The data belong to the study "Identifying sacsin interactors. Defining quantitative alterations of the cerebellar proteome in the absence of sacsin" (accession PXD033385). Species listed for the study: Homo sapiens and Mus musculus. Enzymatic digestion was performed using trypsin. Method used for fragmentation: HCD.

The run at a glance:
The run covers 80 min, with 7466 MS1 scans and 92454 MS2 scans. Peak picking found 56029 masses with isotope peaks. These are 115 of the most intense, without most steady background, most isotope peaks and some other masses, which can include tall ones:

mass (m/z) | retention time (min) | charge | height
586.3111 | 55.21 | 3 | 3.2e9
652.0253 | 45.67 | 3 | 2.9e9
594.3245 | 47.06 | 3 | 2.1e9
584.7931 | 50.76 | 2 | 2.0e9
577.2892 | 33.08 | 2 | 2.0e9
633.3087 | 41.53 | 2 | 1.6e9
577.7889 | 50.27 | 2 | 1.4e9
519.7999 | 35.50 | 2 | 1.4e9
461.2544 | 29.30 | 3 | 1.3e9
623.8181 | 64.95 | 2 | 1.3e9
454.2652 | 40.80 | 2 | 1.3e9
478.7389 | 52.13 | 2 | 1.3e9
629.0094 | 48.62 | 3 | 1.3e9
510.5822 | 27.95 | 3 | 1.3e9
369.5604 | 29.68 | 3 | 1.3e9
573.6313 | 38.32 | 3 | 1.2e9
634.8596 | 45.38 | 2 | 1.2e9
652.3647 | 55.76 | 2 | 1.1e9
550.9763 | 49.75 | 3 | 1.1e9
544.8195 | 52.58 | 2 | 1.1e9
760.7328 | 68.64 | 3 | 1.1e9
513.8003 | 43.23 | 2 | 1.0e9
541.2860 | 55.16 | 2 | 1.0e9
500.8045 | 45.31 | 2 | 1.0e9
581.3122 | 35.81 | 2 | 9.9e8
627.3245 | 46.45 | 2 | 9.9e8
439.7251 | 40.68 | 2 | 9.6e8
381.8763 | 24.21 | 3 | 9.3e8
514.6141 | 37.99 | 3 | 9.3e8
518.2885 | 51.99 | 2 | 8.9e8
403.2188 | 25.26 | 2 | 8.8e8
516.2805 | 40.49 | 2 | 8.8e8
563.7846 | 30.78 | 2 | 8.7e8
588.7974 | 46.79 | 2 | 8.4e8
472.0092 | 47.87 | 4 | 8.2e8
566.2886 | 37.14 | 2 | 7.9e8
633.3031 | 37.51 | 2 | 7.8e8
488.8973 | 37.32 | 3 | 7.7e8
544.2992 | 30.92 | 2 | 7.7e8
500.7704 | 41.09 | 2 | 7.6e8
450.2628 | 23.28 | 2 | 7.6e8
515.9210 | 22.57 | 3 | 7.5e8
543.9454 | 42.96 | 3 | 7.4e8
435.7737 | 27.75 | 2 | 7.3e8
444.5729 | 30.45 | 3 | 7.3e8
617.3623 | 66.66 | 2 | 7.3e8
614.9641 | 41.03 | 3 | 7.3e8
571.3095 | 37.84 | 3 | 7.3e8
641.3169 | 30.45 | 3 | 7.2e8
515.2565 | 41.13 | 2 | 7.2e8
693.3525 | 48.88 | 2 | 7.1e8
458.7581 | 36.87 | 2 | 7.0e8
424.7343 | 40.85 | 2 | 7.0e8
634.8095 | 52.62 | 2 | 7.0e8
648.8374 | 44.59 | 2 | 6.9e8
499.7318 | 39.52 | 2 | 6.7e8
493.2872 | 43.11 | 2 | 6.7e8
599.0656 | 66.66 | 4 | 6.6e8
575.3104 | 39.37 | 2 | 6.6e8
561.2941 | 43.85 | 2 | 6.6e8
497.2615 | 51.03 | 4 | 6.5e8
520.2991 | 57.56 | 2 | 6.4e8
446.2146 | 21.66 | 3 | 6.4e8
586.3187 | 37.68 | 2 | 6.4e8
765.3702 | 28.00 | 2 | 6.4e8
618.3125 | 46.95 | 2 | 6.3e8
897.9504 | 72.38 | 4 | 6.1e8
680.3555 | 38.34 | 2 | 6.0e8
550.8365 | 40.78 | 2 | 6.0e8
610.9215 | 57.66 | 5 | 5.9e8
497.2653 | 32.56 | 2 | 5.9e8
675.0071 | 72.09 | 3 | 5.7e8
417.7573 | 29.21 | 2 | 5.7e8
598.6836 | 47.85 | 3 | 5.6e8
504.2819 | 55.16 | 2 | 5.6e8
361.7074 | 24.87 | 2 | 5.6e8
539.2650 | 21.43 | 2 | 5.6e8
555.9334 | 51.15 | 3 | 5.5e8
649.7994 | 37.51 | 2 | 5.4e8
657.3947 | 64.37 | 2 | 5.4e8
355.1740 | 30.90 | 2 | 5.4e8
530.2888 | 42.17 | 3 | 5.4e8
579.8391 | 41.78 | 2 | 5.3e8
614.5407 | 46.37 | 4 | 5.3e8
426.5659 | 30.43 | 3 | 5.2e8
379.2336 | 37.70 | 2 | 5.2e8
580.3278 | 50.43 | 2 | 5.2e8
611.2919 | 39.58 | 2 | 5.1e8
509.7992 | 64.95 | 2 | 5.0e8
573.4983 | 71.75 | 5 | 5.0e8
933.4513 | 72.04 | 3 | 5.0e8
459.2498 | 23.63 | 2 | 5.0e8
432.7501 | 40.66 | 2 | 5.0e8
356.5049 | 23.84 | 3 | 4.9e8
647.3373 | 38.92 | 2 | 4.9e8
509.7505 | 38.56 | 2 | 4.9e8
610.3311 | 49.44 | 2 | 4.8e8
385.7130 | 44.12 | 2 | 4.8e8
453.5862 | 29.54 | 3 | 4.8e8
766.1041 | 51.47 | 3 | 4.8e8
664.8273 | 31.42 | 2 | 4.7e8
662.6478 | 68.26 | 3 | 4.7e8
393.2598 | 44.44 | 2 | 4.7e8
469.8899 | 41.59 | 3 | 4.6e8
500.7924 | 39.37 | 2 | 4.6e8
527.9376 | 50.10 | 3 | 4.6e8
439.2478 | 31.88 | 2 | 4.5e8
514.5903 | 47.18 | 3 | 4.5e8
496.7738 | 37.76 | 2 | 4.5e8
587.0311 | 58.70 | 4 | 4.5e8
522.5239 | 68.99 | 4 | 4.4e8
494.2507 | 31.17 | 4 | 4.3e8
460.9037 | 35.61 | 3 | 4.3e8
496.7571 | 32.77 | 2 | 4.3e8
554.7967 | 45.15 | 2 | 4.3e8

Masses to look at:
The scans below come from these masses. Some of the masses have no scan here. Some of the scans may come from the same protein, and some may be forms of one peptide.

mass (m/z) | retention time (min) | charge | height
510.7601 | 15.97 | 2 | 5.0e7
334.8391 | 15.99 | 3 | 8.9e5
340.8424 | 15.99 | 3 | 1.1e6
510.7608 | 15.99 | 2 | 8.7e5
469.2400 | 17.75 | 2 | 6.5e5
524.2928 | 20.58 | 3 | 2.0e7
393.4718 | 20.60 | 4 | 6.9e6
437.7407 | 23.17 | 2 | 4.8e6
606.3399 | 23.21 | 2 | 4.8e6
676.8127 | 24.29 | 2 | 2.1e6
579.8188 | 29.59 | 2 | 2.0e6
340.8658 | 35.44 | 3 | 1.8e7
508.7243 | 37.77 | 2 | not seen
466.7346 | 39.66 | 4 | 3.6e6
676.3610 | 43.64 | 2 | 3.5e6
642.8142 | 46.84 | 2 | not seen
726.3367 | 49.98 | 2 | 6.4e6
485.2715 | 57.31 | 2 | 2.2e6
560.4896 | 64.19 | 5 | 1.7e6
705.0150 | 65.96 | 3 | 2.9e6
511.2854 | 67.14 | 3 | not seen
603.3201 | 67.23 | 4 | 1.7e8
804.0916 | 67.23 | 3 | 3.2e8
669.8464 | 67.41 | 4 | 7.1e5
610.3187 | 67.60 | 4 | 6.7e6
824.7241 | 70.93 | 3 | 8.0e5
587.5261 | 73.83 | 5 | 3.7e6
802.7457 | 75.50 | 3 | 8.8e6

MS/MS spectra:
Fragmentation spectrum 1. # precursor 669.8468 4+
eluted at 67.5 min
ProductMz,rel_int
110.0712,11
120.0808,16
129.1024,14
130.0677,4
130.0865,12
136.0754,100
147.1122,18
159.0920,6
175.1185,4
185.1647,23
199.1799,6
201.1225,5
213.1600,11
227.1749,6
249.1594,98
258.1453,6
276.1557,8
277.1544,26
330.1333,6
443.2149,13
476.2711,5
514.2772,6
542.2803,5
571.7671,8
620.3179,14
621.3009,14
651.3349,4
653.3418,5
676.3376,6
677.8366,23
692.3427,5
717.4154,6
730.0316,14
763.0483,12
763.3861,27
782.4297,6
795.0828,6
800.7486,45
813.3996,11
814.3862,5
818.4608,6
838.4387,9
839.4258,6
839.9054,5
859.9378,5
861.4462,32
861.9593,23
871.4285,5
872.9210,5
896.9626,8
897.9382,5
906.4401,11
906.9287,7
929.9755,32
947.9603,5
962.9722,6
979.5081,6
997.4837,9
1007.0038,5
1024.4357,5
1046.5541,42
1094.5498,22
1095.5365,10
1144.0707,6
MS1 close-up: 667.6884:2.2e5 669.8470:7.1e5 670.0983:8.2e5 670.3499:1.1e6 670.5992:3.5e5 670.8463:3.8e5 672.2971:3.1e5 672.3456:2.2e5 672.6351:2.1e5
Possible sequences:
1) YILVDDVHGTFRVDPMTGALSLEK, 0.99
Explained peaks: 147.11: y1; 276.16: y2; 476.27: y4; 717.42: y7; 818.46: y8; 1046.55: y10; 861.45: y16²⁺; 979.51: y18²⁺; 653.34: y18³⁺; 1094.55: y20²⁺; 730.03: y20³⁺; 1144.07: y21²⁺; 763.05: y21³⁺; 800.75: y22³⁺; 838.44: y23³⁺; 277.15: b2; 929.98: b16²⁺; 620.32: b16³⁺; 763.39: b21³⁺; 129.10: y1-H2O; 130.09: y1-NH3; 258.15: y2-H2O; 130.07: y2-NH3²⁺; 1095.54: b10-H2O; 249.16: a2; 185.16: int(LV-CO); 199.18: int(IL-CO); 201.12: int(LS); 213.16: int(LV); 227.17: int(IL); 443.21: int(LVDD); 110.07: Imm-H; 120.08: Imm-F; 136.08: Imm-Y

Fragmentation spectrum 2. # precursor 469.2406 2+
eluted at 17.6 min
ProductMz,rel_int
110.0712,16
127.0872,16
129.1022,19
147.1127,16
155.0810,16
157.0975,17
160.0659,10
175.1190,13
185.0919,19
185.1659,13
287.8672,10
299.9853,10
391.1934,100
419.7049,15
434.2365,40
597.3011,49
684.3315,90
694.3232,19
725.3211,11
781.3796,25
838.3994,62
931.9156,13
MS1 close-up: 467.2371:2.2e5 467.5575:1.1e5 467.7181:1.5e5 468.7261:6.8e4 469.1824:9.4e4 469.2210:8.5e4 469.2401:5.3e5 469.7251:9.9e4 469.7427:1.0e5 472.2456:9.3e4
Possible sequences:
1) VGPSYSTAR, 0.99
Explained peaks: 175.12: y1; 434.24: y4; 597.30: y5; 684.33: y6; 781.38: y7; 391.19: y7²⁺; 838.40: y8; 419.70: y8²⁺; 157.10: b2; 129.10: a2; 127.09: int(GP-CO); 155.08: int(GP); 185.09: int(PS)

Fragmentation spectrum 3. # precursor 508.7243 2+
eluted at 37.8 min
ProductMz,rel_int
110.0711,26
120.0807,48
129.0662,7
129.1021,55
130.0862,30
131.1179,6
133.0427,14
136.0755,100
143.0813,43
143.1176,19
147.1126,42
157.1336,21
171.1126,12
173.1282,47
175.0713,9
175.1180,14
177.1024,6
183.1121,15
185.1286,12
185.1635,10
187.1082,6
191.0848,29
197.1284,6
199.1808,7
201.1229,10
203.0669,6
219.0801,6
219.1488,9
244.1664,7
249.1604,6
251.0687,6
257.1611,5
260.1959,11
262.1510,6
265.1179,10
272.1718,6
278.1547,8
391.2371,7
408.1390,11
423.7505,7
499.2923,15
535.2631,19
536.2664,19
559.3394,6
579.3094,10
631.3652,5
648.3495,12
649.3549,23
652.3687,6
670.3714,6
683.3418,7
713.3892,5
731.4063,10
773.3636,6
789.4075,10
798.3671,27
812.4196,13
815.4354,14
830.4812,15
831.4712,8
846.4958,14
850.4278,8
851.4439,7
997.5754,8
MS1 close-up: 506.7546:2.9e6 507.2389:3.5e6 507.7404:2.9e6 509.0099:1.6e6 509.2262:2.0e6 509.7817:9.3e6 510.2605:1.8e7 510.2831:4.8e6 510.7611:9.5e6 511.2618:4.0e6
Possible sequences:
1) SMDYELMK, 0.98
Explained peaks: 147.11: y1; 278.15: y2; 391.24: y3; 683.34: y5; 798.37: y6; 219.08: b2; 129.10: y1-H2O; 130.09: y1-NH3; 191.08: a2; 408.14: int(DYE); 136.08: Imm-Y

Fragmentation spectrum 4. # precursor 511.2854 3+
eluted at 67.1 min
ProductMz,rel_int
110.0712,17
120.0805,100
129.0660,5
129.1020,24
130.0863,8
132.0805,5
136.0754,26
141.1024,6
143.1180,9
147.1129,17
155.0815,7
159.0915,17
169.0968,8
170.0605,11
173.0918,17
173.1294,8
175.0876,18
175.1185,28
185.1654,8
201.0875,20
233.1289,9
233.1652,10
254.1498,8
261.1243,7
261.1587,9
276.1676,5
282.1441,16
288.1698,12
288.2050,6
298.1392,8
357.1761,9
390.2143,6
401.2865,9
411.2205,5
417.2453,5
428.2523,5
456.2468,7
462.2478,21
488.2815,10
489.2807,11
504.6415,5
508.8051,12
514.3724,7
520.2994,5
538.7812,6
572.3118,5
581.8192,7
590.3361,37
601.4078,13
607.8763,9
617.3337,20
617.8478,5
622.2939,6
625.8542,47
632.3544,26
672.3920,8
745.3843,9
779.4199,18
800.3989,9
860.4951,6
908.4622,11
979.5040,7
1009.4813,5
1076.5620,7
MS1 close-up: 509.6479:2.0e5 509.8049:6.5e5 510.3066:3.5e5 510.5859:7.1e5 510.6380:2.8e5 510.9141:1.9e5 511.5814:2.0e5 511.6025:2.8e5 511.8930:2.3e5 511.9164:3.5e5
Possible sequences:
1) (-17.03)-QAVAYRQMSLLLR, 0.99
Explained peaks: 175.12: y1; 288.21: y2; 401.29: y3; 514.37: y4; 601.41: y5; 860.50: y7; 508.81: y8²⁺; 590.34: y9²⁺; 625.85: y10²⁺; 282.14: b3; 800.40: b7; 581.82: y9-NH3²⁺; 155.08: a2; 254.15: a3; 136.08: Imm-Y

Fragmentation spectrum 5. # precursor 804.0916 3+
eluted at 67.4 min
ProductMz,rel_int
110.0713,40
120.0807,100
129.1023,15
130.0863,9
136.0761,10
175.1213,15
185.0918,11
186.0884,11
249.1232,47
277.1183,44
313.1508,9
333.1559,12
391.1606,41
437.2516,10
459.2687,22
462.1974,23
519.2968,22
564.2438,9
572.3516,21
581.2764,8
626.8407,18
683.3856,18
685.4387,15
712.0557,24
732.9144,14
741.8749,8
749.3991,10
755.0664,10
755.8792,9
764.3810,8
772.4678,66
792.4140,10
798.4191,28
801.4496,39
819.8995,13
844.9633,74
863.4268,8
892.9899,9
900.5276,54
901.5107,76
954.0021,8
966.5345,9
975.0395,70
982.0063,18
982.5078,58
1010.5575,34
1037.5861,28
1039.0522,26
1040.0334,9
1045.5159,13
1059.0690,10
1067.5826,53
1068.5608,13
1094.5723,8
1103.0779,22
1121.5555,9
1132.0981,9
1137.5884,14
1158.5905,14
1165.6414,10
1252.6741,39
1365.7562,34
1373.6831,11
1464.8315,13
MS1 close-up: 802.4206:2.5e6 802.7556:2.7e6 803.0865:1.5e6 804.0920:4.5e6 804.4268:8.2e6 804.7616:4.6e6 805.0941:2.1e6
Possible sequences:
1) FENAFLSHVISQHQSLLGNIR, 0.99
Explained peaks: 175.12: y1; 459.27: y4; 572.35: y5; 685.44: y6; 772.47: y7; 900.53: y8; 1037.59: y9; 519.30: y9²⁺; 1165.64: y10; 1252.67: y11; 626.84: y11²⁺; 1365.76: y12; 683.39: y12²⁺; 1464.83: y13; 732.91: y13²⁺; 801.45: y14²⁺; 844.96: y15²⁺; 901.51: y16²⁺; 975.04: y17²⁺; 1010.56: y18²⁺; 1067.58: y19²⁺; 712.06: y19³⁺; 1132.10: y20²⁺; 755.07: y20³⁺; 277.12: b2; 391.16: b3; 462.20: b4; 1045.52: b9; 1158.59: b10; 1373.68: b12; 755.88: b13²⁺; 819.90: b14²⁺; 863.43: b15²⁺; 892.99: y16-NH3²⁺; 966.53: y17-NH3²⁺; 1059.07: y19-NH3²⁺; 249.12: a2; 798.42: parent-NH3³⁺; 186.09: int(NA); 333.16: int(NAF); 437.25: int(LSHV); 110.07: Imm-H; 120.08: Imm-F

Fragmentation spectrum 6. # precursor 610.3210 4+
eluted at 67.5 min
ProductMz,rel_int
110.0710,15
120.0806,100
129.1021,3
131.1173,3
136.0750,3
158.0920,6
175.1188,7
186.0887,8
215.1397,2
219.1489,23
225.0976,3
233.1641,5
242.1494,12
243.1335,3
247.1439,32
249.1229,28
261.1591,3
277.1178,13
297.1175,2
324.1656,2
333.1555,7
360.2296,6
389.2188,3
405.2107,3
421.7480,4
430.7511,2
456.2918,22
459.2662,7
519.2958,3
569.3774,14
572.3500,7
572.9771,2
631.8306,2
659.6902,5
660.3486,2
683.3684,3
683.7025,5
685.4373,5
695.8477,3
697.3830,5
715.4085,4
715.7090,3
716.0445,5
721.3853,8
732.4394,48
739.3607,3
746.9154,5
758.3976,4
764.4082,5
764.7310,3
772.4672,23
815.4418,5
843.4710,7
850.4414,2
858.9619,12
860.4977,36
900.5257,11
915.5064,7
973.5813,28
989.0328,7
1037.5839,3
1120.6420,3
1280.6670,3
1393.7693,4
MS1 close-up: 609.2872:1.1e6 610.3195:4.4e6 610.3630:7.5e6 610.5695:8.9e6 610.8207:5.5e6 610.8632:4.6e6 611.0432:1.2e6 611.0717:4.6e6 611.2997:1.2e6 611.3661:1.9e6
Compared with scan 5, the neutral mass is about 28.00 Da heavier. The peaks in common include that scan's y1, y4, y5, y6, y7, y8, y9 and y9²⁺. Shifted by that mass, divided by the ion's charge: that scan's y11 to 1280.67, y12 to 1393.77, y12²⁺ to 697.38, y13²⁺ to 746.92, y14²⁺ to 815.44.
Possible sequences:
1) FENAFLSHVIS(+27.99)QHQSLLGNIR, 0.85
Explained peaks: 175.12: y1; 459.27: y4; 572.35: y5; 685.44: y6; 772.47: y7; 900.53: y8; 1037.58: y9; 519.30: y9²⁺; 389.22: y10³⁺; 1280.67: y11; 1393.77: y12; 697.38: y12²⁺; 746.92: y13²⁺; 815.44: y14²⁺; 858.96: y15²⁺; 572.98: y15³⁺; 915.51: y16²⁺; 989.03: y17²⁺; 659.69: y17³⁺; 683.37: y18³⁺; 721.39: y19³⁺; 764.41: y20³⁺; 277.12: b2; 158.09: y1-NH3; 631.83: y11-H2O²⁺; 850.44: y15-NH3²⁺; 249.12: a2; 186.09: int(NA); 225.10: int(SH); 233.16: int(FL-CO); 261.16: int(FL); 324.17: int(SHV); 333.16: int(NAF); 110.07: Imm-H; 120.08: Imm-F; 683.70: y18³⁺ isotope

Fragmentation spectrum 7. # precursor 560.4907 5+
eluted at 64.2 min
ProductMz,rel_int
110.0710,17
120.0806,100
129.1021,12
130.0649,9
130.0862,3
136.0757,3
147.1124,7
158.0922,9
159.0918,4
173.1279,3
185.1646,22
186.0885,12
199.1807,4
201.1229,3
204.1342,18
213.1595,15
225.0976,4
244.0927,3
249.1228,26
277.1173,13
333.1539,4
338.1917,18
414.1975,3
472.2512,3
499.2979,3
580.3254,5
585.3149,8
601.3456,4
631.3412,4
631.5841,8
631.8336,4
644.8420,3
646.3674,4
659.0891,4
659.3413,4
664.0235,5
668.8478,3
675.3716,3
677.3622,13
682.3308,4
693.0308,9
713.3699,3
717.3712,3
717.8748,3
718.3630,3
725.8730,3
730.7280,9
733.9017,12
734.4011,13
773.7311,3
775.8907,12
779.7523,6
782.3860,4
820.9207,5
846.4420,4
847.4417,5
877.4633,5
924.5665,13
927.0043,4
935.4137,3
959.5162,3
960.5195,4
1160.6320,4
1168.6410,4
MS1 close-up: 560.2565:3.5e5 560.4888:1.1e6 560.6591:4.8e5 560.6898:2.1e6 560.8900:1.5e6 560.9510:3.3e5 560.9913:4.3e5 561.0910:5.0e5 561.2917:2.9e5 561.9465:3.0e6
Relative to scan 5, this peptide measures about 388.16 Da heavier. Recurring here: that scan's b2. Shifted by that mass, divided by the ion's charge: scan 5's y4 to 847.44 (y8 here), y5 to 960.52 (y9 here), y7 to 1160.63 (y11 here), y9²⁺ to 713.37 (y13²⁺ here), y11²⁺ to 820.92 (y15²⁺ here).
Possible sequences:
1) FENAFLSHVISQHQSLLGN(+0.98)IRSDGK, 0.75
2) FENAFLSHVISQHQ(+0.98)SLLGNIRSDGK, 0.15
The site of the modification is ambiguous.
Explained peaks (best match): 147.11: y1; 204.13: y2; 675.37: y6; 338.19: y6²⁺; 847.44: y8; 960.52: y9; 1160.63: y11; 644.84: y12²⁺; 713.37: y13²⁺; 820.92: y15²⁺; 877.46: y16²⁺; 585.31: y16³⁺; 927.00: y17²⁺; 664.02: y18³⁺; 693.03: y19³⁺; 730.73: y20³⁺; 779.75: y21³⁺; 277.12: b2; 129.10: y1-H2O; 130.09: y1-NH3; 472.25: y9-NH3²⁺; 249.12: a2; 158.09: int(NA-CO); 173.13: int(LS-CO); 185.16: int(VI-CO); 186.09: int(NA); 201.12: int(LS); 213.16: int(VI); 225.10: int(SH); 244.09: int(EN); 333.15: int(NAF); 110.07: Imm-H; 120.08: Imm-F

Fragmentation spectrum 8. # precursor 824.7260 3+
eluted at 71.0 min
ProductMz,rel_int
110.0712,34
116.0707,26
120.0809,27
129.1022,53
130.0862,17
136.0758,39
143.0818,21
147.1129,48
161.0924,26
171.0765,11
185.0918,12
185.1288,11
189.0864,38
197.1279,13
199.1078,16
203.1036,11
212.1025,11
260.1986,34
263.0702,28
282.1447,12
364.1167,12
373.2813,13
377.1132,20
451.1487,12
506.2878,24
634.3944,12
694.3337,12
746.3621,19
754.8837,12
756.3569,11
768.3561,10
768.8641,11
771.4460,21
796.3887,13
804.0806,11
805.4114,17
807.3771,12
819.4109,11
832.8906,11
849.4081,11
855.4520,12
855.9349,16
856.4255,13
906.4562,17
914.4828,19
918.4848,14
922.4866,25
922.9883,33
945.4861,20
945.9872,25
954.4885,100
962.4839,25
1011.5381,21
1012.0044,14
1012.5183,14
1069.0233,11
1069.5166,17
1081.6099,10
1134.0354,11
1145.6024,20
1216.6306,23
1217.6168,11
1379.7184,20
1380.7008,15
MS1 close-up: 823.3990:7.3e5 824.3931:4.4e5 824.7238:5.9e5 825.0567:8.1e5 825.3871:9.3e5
Possible sequences:
1) STM(+15.99)DNPTTTQYANLM(+15.99)HNFILK, 0.90
Explained peaks: 147.11: y1; 260.20: y2; 373.28: y3; 634.39: y5; 771.45: y6; 918.48: y7; 1145.60: y9; 1216.63: y10; 1379.72: y11; 855.45: y14²⁺; 954.49: y16²⁺; 1069.02: y18²⁺; 189.09: b2; 451.15: b4; 129.10: y1-H2O; 130.09: y1-NH3; 1081.61: y9-CH4SO; 796.39: y13-NH3²⁺; 922.49: y16-CH4SO²⁺; 945.49: y16-H2O²⁺; 945.99: y16-NH3²⁺; 1134.04: y19-NH3²⁺; 171.08: b2-H2O; 161.09: a2; 185.09: int(TT-H2O); 199.11: int(PT); 203.10: int(TT); 212.10: int(NP); 263.07: int(M(+15.99)D); 364.12: int(TM(+15.99)D); 377.11: int(M(+15.99)DN); 110.07: Imm-H; 120.08: Imm-F; 136.08: Imm-Y; 922.99: y16-CH4SO²⁺ isotope; 1069.52: y18²⁺ isotope

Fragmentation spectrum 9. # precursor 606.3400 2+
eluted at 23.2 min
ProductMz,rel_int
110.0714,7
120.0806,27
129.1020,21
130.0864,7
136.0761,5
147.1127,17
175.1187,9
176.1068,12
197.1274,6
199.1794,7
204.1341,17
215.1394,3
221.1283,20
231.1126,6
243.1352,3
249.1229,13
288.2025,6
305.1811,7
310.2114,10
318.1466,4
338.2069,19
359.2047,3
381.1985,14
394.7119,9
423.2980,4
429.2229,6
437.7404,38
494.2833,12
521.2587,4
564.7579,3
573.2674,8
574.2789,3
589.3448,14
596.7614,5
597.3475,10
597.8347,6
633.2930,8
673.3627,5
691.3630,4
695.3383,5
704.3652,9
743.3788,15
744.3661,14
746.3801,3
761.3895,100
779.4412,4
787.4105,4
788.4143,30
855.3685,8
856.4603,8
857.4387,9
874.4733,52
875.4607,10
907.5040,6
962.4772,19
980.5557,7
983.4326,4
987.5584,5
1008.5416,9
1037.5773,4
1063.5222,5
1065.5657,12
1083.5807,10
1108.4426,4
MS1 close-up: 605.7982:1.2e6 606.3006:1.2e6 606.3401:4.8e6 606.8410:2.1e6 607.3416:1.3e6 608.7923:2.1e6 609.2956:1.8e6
Possible sequences:
1) (-18.01)-ELIIGDRQTGK, 0.75
Explained peaks: 147.11: y1; 204.13: y2; 305.18: y3; 589.34: y5; 704.37: y6; 761.39: y7; 381.20: y7²⁺; 874.47: y8; 437.74: y8²⁺; 987.56: y9; 494.28: y9²⁺; 338.21: b3; 779.44: b7; 907.50: b8; 1008.54: b9; 1065.57: b10; 129.10: y1-H2O; 130.09: y1-NH3; 743.38: y7-H2O; 744.37: y7-NH3; 856.46: y8-H2O; 857.44: y8-NH3; 429.22: y8-NH3²⁺; 197.13: a2; 310.21: a3; 980.56: a9; 1037.58: a10

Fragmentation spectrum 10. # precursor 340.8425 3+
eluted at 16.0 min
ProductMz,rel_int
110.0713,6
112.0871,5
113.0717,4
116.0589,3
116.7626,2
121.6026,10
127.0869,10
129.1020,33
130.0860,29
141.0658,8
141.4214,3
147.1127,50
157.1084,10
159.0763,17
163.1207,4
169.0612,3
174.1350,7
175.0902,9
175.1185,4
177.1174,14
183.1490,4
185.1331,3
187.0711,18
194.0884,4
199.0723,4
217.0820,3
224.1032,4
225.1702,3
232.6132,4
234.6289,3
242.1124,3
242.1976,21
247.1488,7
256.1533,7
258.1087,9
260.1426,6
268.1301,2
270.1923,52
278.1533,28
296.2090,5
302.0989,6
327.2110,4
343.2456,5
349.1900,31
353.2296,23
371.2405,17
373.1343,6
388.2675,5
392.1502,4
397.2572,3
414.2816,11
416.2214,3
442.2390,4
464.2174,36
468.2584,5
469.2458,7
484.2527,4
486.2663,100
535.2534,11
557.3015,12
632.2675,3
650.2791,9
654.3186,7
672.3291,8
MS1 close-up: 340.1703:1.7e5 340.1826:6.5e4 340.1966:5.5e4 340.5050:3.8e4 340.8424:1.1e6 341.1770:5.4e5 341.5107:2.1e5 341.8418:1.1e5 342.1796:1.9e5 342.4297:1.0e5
Possible sequences:
1) RLTDADAMK, 0.99
Explained peaks: 147.11: y1; 278.15: y2; 349.19: y3; 464.22: y4; 232.61: y4²⁺; 535.25: y5; 268.13: y5²⁺; 650.28: y6; 270.19: b2; 371.24: b3; 486.27: b4; 557.30: b5; 672.33: b6; 129.10: y1-H2O; 130.09: y1-NH3; 260.14: y2-H2O; 632.27: y6-H2O; 127.09: b2-NH3²⁺; 353.23: b3-H2O; 177.12: b3-H2O²⁺; 468.26: b4-H2O; 234.63: b4-H2O²⁺; 654.32: b6-H2O; 242.20: a2; 343.25: a3; 159.08: int(DA-CO); 187.07: int(DA); 199.07: int(TD-H2O); 217.08: int(TD); 258.11: int(ADA); 302.10: int(DAD); 373.13: int(DADA); 112.09: Imm-R-NH3

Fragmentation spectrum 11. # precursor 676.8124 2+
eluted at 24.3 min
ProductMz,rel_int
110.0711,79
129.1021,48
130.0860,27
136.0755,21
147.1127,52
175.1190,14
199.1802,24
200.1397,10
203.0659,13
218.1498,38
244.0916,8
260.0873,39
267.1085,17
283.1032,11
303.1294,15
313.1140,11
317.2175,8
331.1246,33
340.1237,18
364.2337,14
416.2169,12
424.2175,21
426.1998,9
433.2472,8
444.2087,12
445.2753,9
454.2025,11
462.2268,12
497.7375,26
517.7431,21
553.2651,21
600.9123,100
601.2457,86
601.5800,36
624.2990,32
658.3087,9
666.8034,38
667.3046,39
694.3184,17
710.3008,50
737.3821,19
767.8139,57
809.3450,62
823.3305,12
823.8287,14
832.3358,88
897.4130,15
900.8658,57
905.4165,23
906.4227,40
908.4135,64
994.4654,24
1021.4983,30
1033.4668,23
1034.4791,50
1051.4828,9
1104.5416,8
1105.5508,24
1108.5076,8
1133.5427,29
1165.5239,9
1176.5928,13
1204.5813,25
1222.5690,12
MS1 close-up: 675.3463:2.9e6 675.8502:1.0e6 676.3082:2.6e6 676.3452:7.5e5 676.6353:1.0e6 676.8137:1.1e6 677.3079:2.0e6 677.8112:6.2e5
Possible sequences:
1) QGGGGPC(+57.02)LAEGGYK selected as M+2, 0.99
Explained peaks: 147.11: y1; 424.22: y4; 553.27: y5; 624.30: y6; 737.38: y7; 897.41: y8; 994.47: y9; 497.74: y9²⁺; 1051.48: y10; 1108.51: y11; 1165.52: y12; 1222.57: y13; 454.20: b6; 129.10: y1-H2O; 130.09: y1-NH3; 1033.47: y10-H2O; 283.10: b4-NH3; 340.12: b5-NH3; 710.30: b8-NH3; 666.80: parent-H2O²⁺; 667.30: parent-NH3²⁺; 244.09: int(EGG); 136.08: Imm-Y; 1034.48: y10-H2O isotope

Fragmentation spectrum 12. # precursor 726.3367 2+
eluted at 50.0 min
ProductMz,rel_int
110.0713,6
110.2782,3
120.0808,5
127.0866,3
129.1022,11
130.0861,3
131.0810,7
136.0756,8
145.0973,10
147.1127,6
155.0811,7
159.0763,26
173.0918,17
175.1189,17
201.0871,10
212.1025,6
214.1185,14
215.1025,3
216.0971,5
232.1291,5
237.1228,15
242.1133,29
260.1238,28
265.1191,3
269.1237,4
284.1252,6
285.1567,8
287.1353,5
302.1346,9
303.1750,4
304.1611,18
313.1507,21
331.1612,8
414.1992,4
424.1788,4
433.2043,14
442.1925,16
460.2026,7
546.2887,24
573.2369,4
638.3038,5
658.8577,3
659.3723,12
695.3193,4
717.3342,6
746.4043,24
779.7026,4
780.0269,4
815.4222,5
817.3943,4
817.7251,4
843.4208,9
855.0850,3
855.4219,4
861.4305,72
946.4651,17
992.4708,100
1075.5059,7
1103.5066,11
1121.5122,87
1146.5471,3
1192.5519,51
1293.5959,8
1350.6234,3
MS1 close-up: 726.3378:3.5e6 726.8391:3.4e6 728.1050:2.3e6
Possible sequences:
1) TGTAEMS(+27.99)SILEER, 0.90
Explained peaks: 175.12: y1; 304.16: y2; 433.20: y3; 546.29: y4; 659.37: y5; 746.40: y6; 861.43: y7; 992.47: y8; 1121.51: y9; 1192.55: y10; 1293.60: y11; 1350.62: y12; 159.08: b2; 260.12: b3; 331.16: b4; 460.20: b5; 287.14: y2-NH3; 843.42: y7-H2O; 1103.51: y9-H2O; 638.30: y11-H2O²⁺; 242.11: b3-H2O; 313.15: b4-H2O; 442.19: b5-H2O; 573.24: b6-H2O; 131.08: a2; 232.13: a3; 717.33: parent-H2O²⁺; 145.10: int(TA-CO); 155.08: int(TA-H2O); 173.09: int(TA); 201.09: int(AE); 284.13: int(TAE-H2O); 302.13: int(TAE)

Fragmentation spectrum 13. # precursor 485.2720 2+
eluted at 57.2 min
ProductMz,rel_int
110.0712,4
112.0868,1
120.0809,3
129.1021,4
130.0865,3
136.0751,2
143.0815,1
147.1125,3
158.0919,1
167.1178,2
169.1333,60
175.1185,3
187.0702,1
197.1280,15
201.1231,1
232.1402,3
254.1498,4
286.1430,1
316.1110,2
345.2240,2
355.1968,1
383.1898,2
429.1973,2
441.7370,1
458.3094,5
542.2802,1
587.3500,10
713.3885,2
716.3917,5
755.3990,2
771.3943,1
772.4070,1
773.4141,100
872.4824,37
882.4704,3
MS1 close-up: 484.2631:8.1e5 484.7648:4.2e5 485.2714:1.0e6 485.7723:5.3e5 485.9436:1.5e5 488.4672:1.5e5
Possible sequences:
1) PVGEELLGR, 0.99
Explained peaks: 175.12: y1; 232.14: y2; 345.22: y3; 458.31: y4; 587.35: y5; 716.39: y6; 773.41: y7; 872.48: y8; 197.13: b2; 254.15: b3; 383.19: b4; 158.09: y1-NH3; 755.40: y7-H2O; 169.13: a2; 355.20: a4; 187.07: int(GE); 316.11: int(GEE); 429.20: int(GEEL); 112.09: Imm-R-NH3

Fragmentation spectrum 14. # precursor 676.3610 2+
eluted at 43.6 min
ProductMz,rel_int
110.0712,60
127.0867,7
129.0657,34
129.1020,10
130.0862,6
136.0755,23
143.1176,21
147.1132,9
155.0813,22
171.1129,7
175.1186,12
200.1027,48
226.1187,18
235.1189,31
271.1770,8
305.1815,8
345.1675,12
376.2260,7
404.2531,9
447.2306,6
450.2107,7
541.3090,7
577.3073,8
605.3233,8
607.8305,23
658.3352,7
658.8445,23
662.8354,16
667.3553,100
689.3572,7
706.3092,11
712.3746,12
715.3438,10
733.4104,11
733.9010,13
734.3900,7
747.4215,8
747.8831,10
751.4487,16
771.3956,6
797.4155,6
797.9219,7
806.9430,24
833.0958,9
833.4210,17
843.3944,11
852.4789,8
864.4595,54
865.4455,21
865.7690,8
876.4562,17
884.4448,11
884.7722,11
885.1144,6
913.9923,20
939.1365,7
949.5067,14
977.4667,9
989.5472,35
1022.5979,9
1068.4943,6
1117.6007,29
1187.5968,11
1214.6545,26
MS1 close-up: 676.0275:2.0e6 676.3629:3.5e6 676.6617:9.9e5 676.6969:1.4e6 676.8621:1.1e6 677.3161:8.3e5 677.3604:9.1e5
Possible sequences:
1) HPQLEAVLMGTR, 0.99
Explained peaks: 175.12: y1; 577.31: y5; 747.42: y7; 876.46: y8; 989.55: y9; 1117.60: y10; 1214.65: y11; 607.83: y11²⁺; 235.12: b2; 345.17: b3-H2O; 658.34: b6-H2O; 667.36: parent-H2O²⁺; 110.07: Imm-H

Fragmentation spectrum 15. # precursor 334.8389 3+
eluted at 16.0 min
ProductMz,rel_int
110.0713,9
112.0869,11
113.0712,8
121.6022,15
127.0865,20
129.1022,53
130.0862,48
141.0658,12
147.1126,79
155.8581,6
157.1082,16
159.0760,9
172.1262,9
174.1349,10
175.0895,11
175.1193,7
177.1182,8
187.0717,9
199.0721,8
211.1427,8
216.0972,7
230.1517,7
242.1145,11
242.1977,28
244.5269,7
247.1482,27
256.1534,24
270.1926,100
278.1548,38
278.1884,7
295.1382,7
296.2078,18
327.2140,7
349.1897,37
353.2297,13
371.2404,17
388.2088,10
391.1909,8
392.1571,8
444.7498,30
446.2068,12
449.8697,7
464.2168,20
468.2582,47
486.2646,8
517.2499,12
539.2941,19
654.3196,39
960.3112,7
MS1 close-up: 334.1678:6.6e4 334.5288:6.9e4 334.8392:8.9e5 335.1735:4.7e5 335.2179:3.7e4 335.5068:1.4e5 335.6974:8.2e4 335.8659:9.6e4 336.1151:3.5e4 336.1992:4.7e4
Possible sequences: unassigned

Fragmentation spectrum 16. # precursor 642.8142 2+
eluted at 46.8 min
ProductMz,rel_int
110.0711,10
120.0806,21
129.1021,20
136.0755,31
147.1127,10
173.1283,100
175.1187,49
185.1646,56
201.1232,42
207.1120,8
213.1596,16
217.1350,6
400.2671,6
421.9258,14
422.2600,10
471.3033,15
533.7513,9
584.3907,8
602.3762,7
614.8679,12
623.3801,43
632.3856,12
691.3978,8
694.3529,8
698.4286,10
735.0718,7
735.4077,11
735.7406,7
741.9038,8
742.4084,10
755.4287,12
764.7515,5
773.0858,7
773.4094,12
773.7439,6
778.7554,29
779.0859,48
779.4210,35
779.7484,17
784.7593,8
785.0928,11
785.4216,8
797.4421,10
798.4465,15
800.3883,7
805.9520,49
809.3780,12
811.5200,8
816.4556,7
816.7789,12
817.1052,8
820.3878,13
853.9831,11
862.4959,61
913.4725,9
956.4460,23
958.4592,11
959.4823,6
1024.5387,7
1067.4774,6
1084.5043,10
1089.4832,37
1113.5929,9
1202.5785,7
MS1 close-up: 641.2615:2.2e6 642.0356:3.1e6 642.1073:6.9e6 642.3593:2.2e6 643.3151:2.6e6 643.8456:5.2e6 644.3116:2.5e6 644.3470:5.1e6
Possible sequences:
1) SLQFDQDIYR, 0.99
Explained peaks: 175.12: y1; 694.35: y5; 809.38: y6; 956.45: y7; 1084.50: y8; 201.12: b2; 1067.48: y8-NH3; 533.75: y8-H2O²⁺; 173.13: a2; 120.08: Imm-F; 136.08: Imm-Y
Likely interfering peptide: SLLTQVRAEDLNIAPRK (3+), giving 147.11: y1; 400.27: y3; 471.30: y4; 584.39: y5; 698.43: y6; 1113.59: b10

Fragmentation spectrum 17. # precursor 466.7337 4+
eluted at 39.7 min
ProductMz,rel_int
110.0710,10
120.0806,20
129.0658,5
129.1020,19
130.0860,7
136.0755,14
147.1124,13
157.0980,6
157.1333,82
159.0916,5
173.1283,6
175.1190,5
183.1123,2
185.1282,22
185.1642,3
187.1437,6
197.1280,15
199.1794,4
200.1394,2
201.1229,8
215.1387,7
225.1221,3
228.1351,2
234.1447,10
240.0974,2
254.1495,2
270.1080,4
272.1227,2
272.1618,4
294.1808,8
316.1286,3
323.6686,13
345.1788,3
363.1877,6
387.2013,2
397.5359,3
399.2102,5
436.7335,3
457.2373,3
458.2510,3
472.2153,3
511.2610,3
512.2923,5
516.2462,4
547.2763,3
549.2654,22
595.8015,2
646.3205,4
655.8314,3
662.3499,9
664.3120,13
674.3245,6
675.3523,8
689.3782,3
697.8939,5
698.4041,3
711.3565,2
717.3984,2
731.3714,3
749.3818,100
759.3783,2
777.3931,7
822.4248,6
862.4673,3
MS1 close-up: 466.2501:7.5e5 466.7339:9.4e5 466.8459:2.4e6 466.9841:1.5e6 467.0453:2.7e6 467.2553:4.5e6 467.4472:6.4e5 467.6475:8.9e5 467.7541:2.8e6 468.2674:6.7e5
Possible sequences:
1) PGREAYPGDVFYLHSR, 0.98
Explained peaks: 175.12: y1; 399.21: y3; 512.29: y4; 675.35: y5; 822.42: y6; 547.28: y9²⁺; 595.80: y10²⁺; 397.54: y10³⁺; 511.26: b5; 674.32: b6; 472.22: b9²⁺; 110.07: Imm-H; 120.08: Imm-F; 136.08: Imm-Y

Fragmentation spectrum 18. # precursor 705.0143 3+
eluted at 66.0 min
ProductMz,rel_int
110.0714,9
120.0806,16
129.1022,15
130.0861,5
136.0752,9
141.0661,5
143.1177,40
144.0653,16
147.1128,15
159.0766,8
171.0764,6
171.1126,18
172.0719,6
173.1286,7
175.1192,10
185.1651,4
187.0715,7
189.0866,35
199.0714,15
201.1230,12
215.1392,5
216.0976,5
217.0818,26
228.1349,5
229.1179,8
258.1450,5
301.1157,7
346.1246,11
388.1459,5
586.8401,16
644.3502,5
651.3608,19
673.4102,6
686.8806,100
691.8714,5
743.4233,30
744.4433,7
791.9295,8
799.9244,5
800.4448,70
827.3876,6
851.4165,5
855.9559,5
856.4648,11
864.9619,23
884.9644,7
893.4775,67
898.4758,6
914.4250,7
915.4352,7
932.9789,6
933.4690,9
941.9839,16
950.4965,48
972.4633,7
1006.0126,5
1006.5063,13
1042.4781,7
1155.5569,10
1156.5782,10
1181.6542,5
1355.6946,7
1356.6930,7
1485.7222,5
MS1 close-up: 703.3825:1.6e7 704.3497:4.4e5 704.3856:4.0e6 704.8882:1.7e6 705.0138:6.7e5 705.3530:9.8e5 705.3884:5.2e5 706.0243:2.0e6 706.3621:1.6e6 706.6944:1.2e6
Possible sequences:
1) AVSEEIESILQSGHLDEEK, 0.90
Explained peaks: 147.11: y1; 827.39: y7; 914.43: y8; 1042.48: y9; 1155.56: y10; 171.11: b2; 258.15: b3; 129.10: y1-H2O; 130.09: y1-NH3; 143.12: a2; 110.07: Imm-H; 915.44: y8 isotope

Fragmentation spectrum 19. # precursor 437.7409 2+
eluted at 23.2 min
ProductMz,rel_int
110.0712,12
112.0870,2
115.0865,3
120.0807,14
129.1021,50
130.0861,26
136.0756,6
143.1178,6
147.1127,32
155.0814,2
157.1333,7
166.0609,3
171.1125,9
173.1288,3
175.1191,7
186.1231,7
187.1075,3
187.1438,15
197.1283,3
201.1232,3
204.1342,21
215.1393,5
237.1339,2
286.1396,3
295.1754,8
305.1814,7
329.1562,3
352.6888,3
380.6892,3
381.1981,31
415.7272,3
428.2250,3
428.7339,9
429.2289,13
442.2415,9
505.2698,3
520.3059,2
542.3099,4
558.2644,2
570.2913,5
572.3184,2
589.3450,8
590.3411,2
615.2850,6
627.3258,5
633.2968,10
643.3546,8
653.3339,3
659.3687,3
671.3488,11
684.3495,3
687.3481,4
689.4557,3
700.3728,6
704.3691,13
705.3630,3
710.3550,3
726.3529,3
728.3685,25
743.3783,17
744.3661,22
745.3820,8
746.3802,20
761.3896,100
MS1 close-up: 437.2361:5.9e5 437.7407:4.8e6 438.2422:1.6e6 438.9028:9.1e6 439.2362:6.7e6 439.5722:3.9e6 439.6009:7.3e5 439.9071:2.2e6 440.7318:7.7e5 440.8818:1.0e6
Possible sequences:
1) IGDRQTGK, 0.99
Explained peaks: 147.11: y1; 204.13: y2; 305.18: y3; 589.35: y5; 295.18: y5²⁺; 704.37: y6; 352.69: y6²⁺; 761.39: y7; 381.20: y7²⁺; 171.11: b2; 286.14: b3; 442.24: b4; 671.35: b6; 728.37: b7; 129.10: y1-H2O; 130.09: y1-NH3; 186.12: y2-H2O; 187.11: y2-NH3; 572.32: y5-NH3; 687.35: y6-NH3; 743.38: y7-H2O; 744.37: y7-NH3; 653.33: b6-H2O; 710.36: b7-H2O; 143.12: a2; 643.35: a6; 700.37: a7; 428.73: parent-H2O²⁺; 429.23: parent-NH3²⁺; 329.16: int(GDR); 112.09: Imm-R-NH3

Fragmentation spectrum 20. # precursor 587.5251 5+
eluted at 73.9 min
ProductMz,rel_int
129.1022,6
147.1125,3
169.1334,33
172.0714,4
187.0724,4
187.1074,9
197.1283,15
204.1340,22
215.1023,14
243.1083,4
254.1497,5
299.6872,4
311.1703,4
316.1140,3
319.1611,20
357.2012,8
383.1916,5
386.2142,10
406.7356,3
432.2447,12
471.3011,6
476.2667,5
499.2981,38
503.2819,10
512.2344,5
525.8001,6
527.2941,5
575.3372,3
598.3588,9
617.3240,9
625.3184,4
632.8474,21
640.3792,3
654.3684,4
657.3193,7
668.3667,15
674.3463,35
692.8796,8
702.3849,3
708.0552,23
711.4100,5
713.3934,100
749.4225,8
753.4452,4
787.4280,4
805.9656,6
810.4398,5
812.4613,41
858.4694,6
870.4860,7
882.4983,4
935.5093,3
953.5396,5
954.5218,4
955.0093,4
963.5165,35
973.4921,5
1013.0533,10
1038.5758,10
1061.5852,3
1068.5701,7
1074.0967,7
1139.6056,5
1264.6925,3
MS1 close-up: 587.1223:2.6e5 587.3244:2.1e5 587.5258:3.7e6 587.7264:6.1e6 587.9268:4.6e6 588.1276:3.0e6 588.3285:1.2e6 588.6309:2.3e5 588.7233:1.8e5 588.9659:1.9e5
Possible sequences:
1) RTGAIVDVPVGEELLGRVVDALGNAIDGK, 0.99
Explained peaks: 147.11: y1; 204.13: y2; 319.16: y3; 432.24: y4; 503.28: y5; 617.32: y6; 674.35: y7; 787.43: y8; 858.47: y9; 973.49: y10; 692.88: y14²⁺; 749.42: y15²⁺; 805.97: y16²⁺; 870.49: y17²⁺; 963.52: y19²⁺; 1013.05: y20²⁺; 1061.59: y21²⁺; 708.06: y21³⁺; 386.21: b4; 499.30: b5; 299.69: b6²⁺; 713.39: b7; 357.20: b7²⁺; 812.46: b8; 406.74: b8²⁺; 1038.58: b20²⁺; 1074.10: b21²⁺; 129.10: y1-H2O; 187.11: y2-NH3; 657.32: y7-NH3; 955.01: y19-NH3²⁺; 471.30: a5; 169.13: int(VP-CO); 172.07: int(GN); 187.07: int(GE); 197.13: int(VP); 215.10: int(VD); 243.11: int(GNA); 254.15: int(PVG); 316.11: int(GEE); 383.19: int(PVGE); 512.23: int(PVGEE); 625.32: int(PVGEEL)

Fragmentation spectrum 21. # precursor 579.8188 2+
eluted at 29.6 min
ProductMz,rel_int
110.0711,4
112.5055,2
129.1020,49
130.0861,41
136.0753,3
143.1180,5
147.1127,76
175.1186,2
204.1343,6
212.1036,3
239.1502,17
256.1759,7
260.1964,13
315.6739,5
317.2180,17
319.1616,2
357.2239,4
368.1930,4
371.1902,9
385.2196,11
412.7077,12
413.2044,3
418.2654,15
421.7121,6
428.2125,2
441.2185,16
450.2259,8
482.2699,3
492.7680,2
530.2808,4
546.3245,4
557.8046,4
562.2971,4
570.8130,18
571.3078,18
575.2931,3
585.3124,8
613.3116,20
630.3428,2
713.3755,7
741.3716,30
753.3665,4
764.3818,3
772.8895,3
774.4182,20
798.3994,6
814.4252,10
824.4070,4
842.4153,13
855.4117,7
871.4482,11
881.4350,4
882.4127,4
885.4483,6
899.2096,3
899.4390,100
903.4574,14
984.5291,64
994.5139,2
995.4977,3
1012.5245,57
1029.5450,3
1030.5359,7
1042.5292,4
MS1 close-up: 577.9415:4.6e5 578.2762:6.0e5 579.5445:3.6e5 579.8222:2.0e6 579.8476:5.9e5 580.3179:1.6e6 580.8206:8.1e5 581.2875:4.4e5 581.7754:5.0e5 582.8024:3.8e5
Possible sequences:
1) VREPMQTGIK, 0.99
Explained peaks: 147.11: y1; 260.20: y2; 317.22: y3; 418.27: y4; 546.32: y5; 774.42: y7; 903.46: y8; 530.28: y9²⁺; 256.18: b2; 385.22: b3; 482.27: b4; 613.31: b5; 741.37: b6; 371.19: b6²⁺; 842.42: b7; 421.71: b7²⁺; 899.44: b8; 450.23: b8²⁺; 1012.52: b9; 129.10: y1-H2O; 130.09: y1-NH3; 885.45: y8-H2O; 1042.53: y9-NH3; 239.15: b2-NH3; 368.19: b3-NH3; 824.41: b7-H2O; 412.71: b7-H2O²⁺; 413.20: b7-NH3²⁺; 881.44: b8-H2O; 882.41: b8-NH3; 441.22: b8-H2O²⁺; 994.51: b9-H2O; 995.50: b9-NH3; 357.22: a3; 585.31: a5; 713.38: a6; 814.43: a7; 871.45: a8; 984.53: a9; 570.81: parent-H2O²⁺; 571.31: parent-NH3²⁺

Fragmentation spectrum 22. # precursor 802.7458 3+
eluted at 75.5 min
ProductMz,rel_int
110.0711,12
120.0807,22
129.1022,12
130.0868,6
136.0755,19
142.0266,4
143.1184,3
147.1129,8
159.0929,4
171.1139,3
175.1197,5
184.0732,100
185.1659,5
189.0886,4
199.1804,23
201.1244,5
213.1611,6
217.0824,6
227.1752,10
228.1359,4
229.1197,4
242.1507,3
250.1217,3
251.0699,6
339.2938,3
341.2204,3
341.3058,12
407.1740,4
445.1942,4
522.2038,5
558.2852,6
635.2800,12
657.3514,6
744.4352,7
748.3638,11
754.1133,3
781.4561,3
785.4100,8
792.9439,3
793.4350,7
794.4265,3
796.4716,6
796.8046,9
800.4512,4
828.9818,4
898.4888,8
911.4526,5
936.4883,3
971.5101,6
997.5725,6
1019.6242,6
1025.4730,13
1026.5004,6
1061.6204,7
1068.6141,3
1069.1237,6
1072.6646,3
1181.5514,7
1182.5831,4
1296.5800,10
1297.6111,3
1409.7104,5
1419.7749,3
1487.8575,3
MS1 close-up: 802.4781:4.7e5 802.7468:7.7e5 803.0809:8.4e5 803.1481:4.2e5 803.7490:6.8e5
Possible sequences:
1) SEVELVQLVIDGVNYLIDCER, 0.99
Explained peaks: 175.12: y1; 407.17: y3; 522.20: y4; 635.28: y5; 748.36: y6; 1025.47: y8; 1181.55: y10; 1296.58: y11; 217.08: b2; 445.19: b4; 558.29: b5; 657.35: b6; 785.41: b7; 898.49: b8; 997.57: b9; 189.09: a2; 341.22: int(LVQ); 136.08: Imm-Y

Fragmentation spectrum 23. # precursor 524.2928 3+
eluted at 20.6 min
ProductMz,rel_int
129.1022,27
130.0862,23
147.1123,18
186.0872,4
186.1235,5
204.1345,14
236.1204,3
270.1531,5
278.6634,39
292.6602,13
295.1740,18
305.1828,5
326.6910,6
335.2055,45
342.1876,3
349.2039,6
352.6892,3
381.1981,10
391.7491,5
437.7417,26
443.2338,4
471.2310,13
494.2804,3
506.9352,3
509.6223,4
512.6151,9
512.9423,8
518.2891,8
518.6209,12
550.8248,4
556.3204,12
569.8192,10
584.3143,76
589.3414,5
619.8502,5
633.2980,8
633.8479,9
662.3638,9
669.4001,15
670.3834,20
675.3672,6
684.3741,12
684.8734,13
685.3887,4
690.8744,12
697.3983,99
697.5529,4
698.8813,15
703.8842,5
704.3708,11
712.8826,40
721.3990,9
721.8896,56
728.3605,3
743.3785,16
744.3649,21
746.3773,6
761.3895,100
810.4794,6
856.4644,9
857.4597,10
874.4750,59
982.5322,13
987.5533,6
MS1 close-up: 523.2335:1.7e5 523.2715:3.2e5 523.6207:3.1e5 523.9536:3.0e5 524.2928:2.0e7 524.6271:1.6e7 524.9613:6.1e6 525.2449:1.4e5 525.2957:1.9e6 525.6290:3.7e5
Compared with scan 19, this peptide measures about 696.39 Da heavier. Shared peaks include scan 19's y2, y3, y5, y5²⁺, y6, y6²⁺, y7 and y7²⁺. Shifted by that mass: scan 19's b3 to 982.53 (b9 here).
Possible sequences:
1) GQRELIIGDRQTGK, 0.99
Explained peaks: 147.11: y1; 204.13: y2; 305.18: y3; 589.34: y5; 295.17: y5²⁺; 704.37: y6; 352.69: y6²⁺; 761.39: y7; 381.20: y7²⁺; 874.48: y8; 437.74: y8²⁺; 987.55: y9; 494.28: y9²⁺; 550.82: y10²⁺; 186.09: b2; 342.19: b3; 471.23: b4; 236.12: b4²⁺; 584.31: b5; 292.66: b5²⁺; 697.40: b6; 349.20: b6²⁺; 810.48: b7; 982.53: b9; 569.82: b10²⁺; 633.85: b11²⁺; 684.37: b12²⁺; 712.88: b13²⁺; 129.10: y1-H2O; 130.09: y1-NH3; 186.12: y2-H2O; 743.38: y7-H2O; 744.36: y7-NH3; 856.46: y8-H2O; 675.37: b12-H2O²⁺; 703.88: b13-H2O²⁺; 443.23: a4; 556.32: a5; 669.40: a6; 518.29: parent-H2O³⁺; 518.62: parent-NH3³⁺; 684.87: b12²⁺ isotope

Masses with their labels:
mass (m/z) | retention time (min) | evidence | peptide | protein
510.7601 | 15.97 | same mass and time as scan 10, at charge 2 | RLTDADAMK | Atp5f1a
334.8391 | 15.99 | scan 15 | unlabelled | -
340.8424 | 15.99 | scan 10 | RLTDADAMK | Atp5f1a
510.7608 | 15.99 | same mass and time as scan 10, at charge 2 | RLTDADAMK | Atp5f1a
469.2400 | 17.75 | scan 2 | VGPSYSTAR | Fat2
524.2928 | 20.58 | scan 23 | GQRELIIGDRQTGK | Atp5f1a
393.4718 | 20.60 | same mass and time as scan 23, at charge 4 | GQRELIIGDRQTGK | Atp5f1a
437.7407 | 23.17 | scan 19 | IGDRQTGK | Atp5f1a
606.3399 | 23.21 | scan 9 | (-18.01)-ELIIGDRQTGK (uncertain) | Atp5f1a, if the peptide is right
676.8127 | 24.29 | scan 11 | QGGGGPC(+57.02)LAEGGYK selected as M+2 | Fat2
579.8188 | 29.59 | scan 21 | VREPMQTGIK | Atp5f1a
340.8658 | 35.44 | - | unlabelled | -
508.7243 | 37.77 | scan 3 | SMDYELMK | Fat2
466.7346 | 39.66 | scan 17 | PGREAYPGDVFYLHSR | Atp5f1a
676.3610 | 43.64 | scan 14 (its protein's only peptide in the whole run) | HPQLEAVLMGTR | Flad1 (rests on one peptide)
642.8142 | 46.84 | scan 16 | SLQFDQDIYR | Fat2
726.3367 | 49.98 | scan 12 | TGTAEMS(+27.99)SILEER | Atp5f1a
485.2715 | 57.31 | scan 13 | PVGEELLGR | Atp5f1a
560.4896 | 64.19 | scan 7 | FENAFLSHVISQHQSLLGN(+0.98)IRSDGK (site uncertain) | Atp5f1a
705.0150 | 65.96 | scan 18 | AVSEEIESILQSGHLDEEK | Scrn3
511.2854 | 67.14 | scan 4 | (-17.03)-QAVAYRQMSLLLR | Atp5f1a
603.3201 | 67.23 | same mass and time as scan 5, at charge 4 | FENAFLSHVISQHQSLLGNIR | Atp5f1a
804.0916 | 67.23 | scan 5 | FENAFLSHVISQHQSLLGNIR | Atp5f1a
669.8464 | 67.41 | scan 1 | YILVDDVHGTFRVDPMTGALSLEK | Fat2
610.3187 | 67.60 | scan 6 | FENAFLSHVIS(+27.99)QHQSLLGNIR | Atp5f1a
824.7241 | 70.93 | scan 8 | STM(+15.99)DNPTTTQYANLM(+15.99)HNFILK | Dynlrb1
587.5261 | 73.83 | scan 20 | RTGAIVDVPVGEELLGRVVDALGNAIDGK | Atp5f1a
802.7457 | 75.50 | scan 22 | SEVELVQLVIDGVNYLIDCER | Ckmt1 (or a close relative)

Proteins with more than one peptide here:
- Scans 1, 2, 3, 11 and 16: 5 peptides of Protocadherin Fat 2 (Fat2, Q5F226). These scans cover residues 519-526, 962-985, 1965-1974, 3749-3757 and 4285-4298 of its 4351 residues.
- Scans 4, 5, 6, 7, 10, 12, 13, 17, 19, 20, 21 and 23: 11 peptides of ATP synthase F(1) complex subunit alpha, mitochondrial (Atp5f1a, Q03265). These scans cover residues 46-58, 133-161, 185-194, 205-218, 262-270, 317-329, 332-347 and 507-531 of its 553 residues. Scan 9 may belong here too.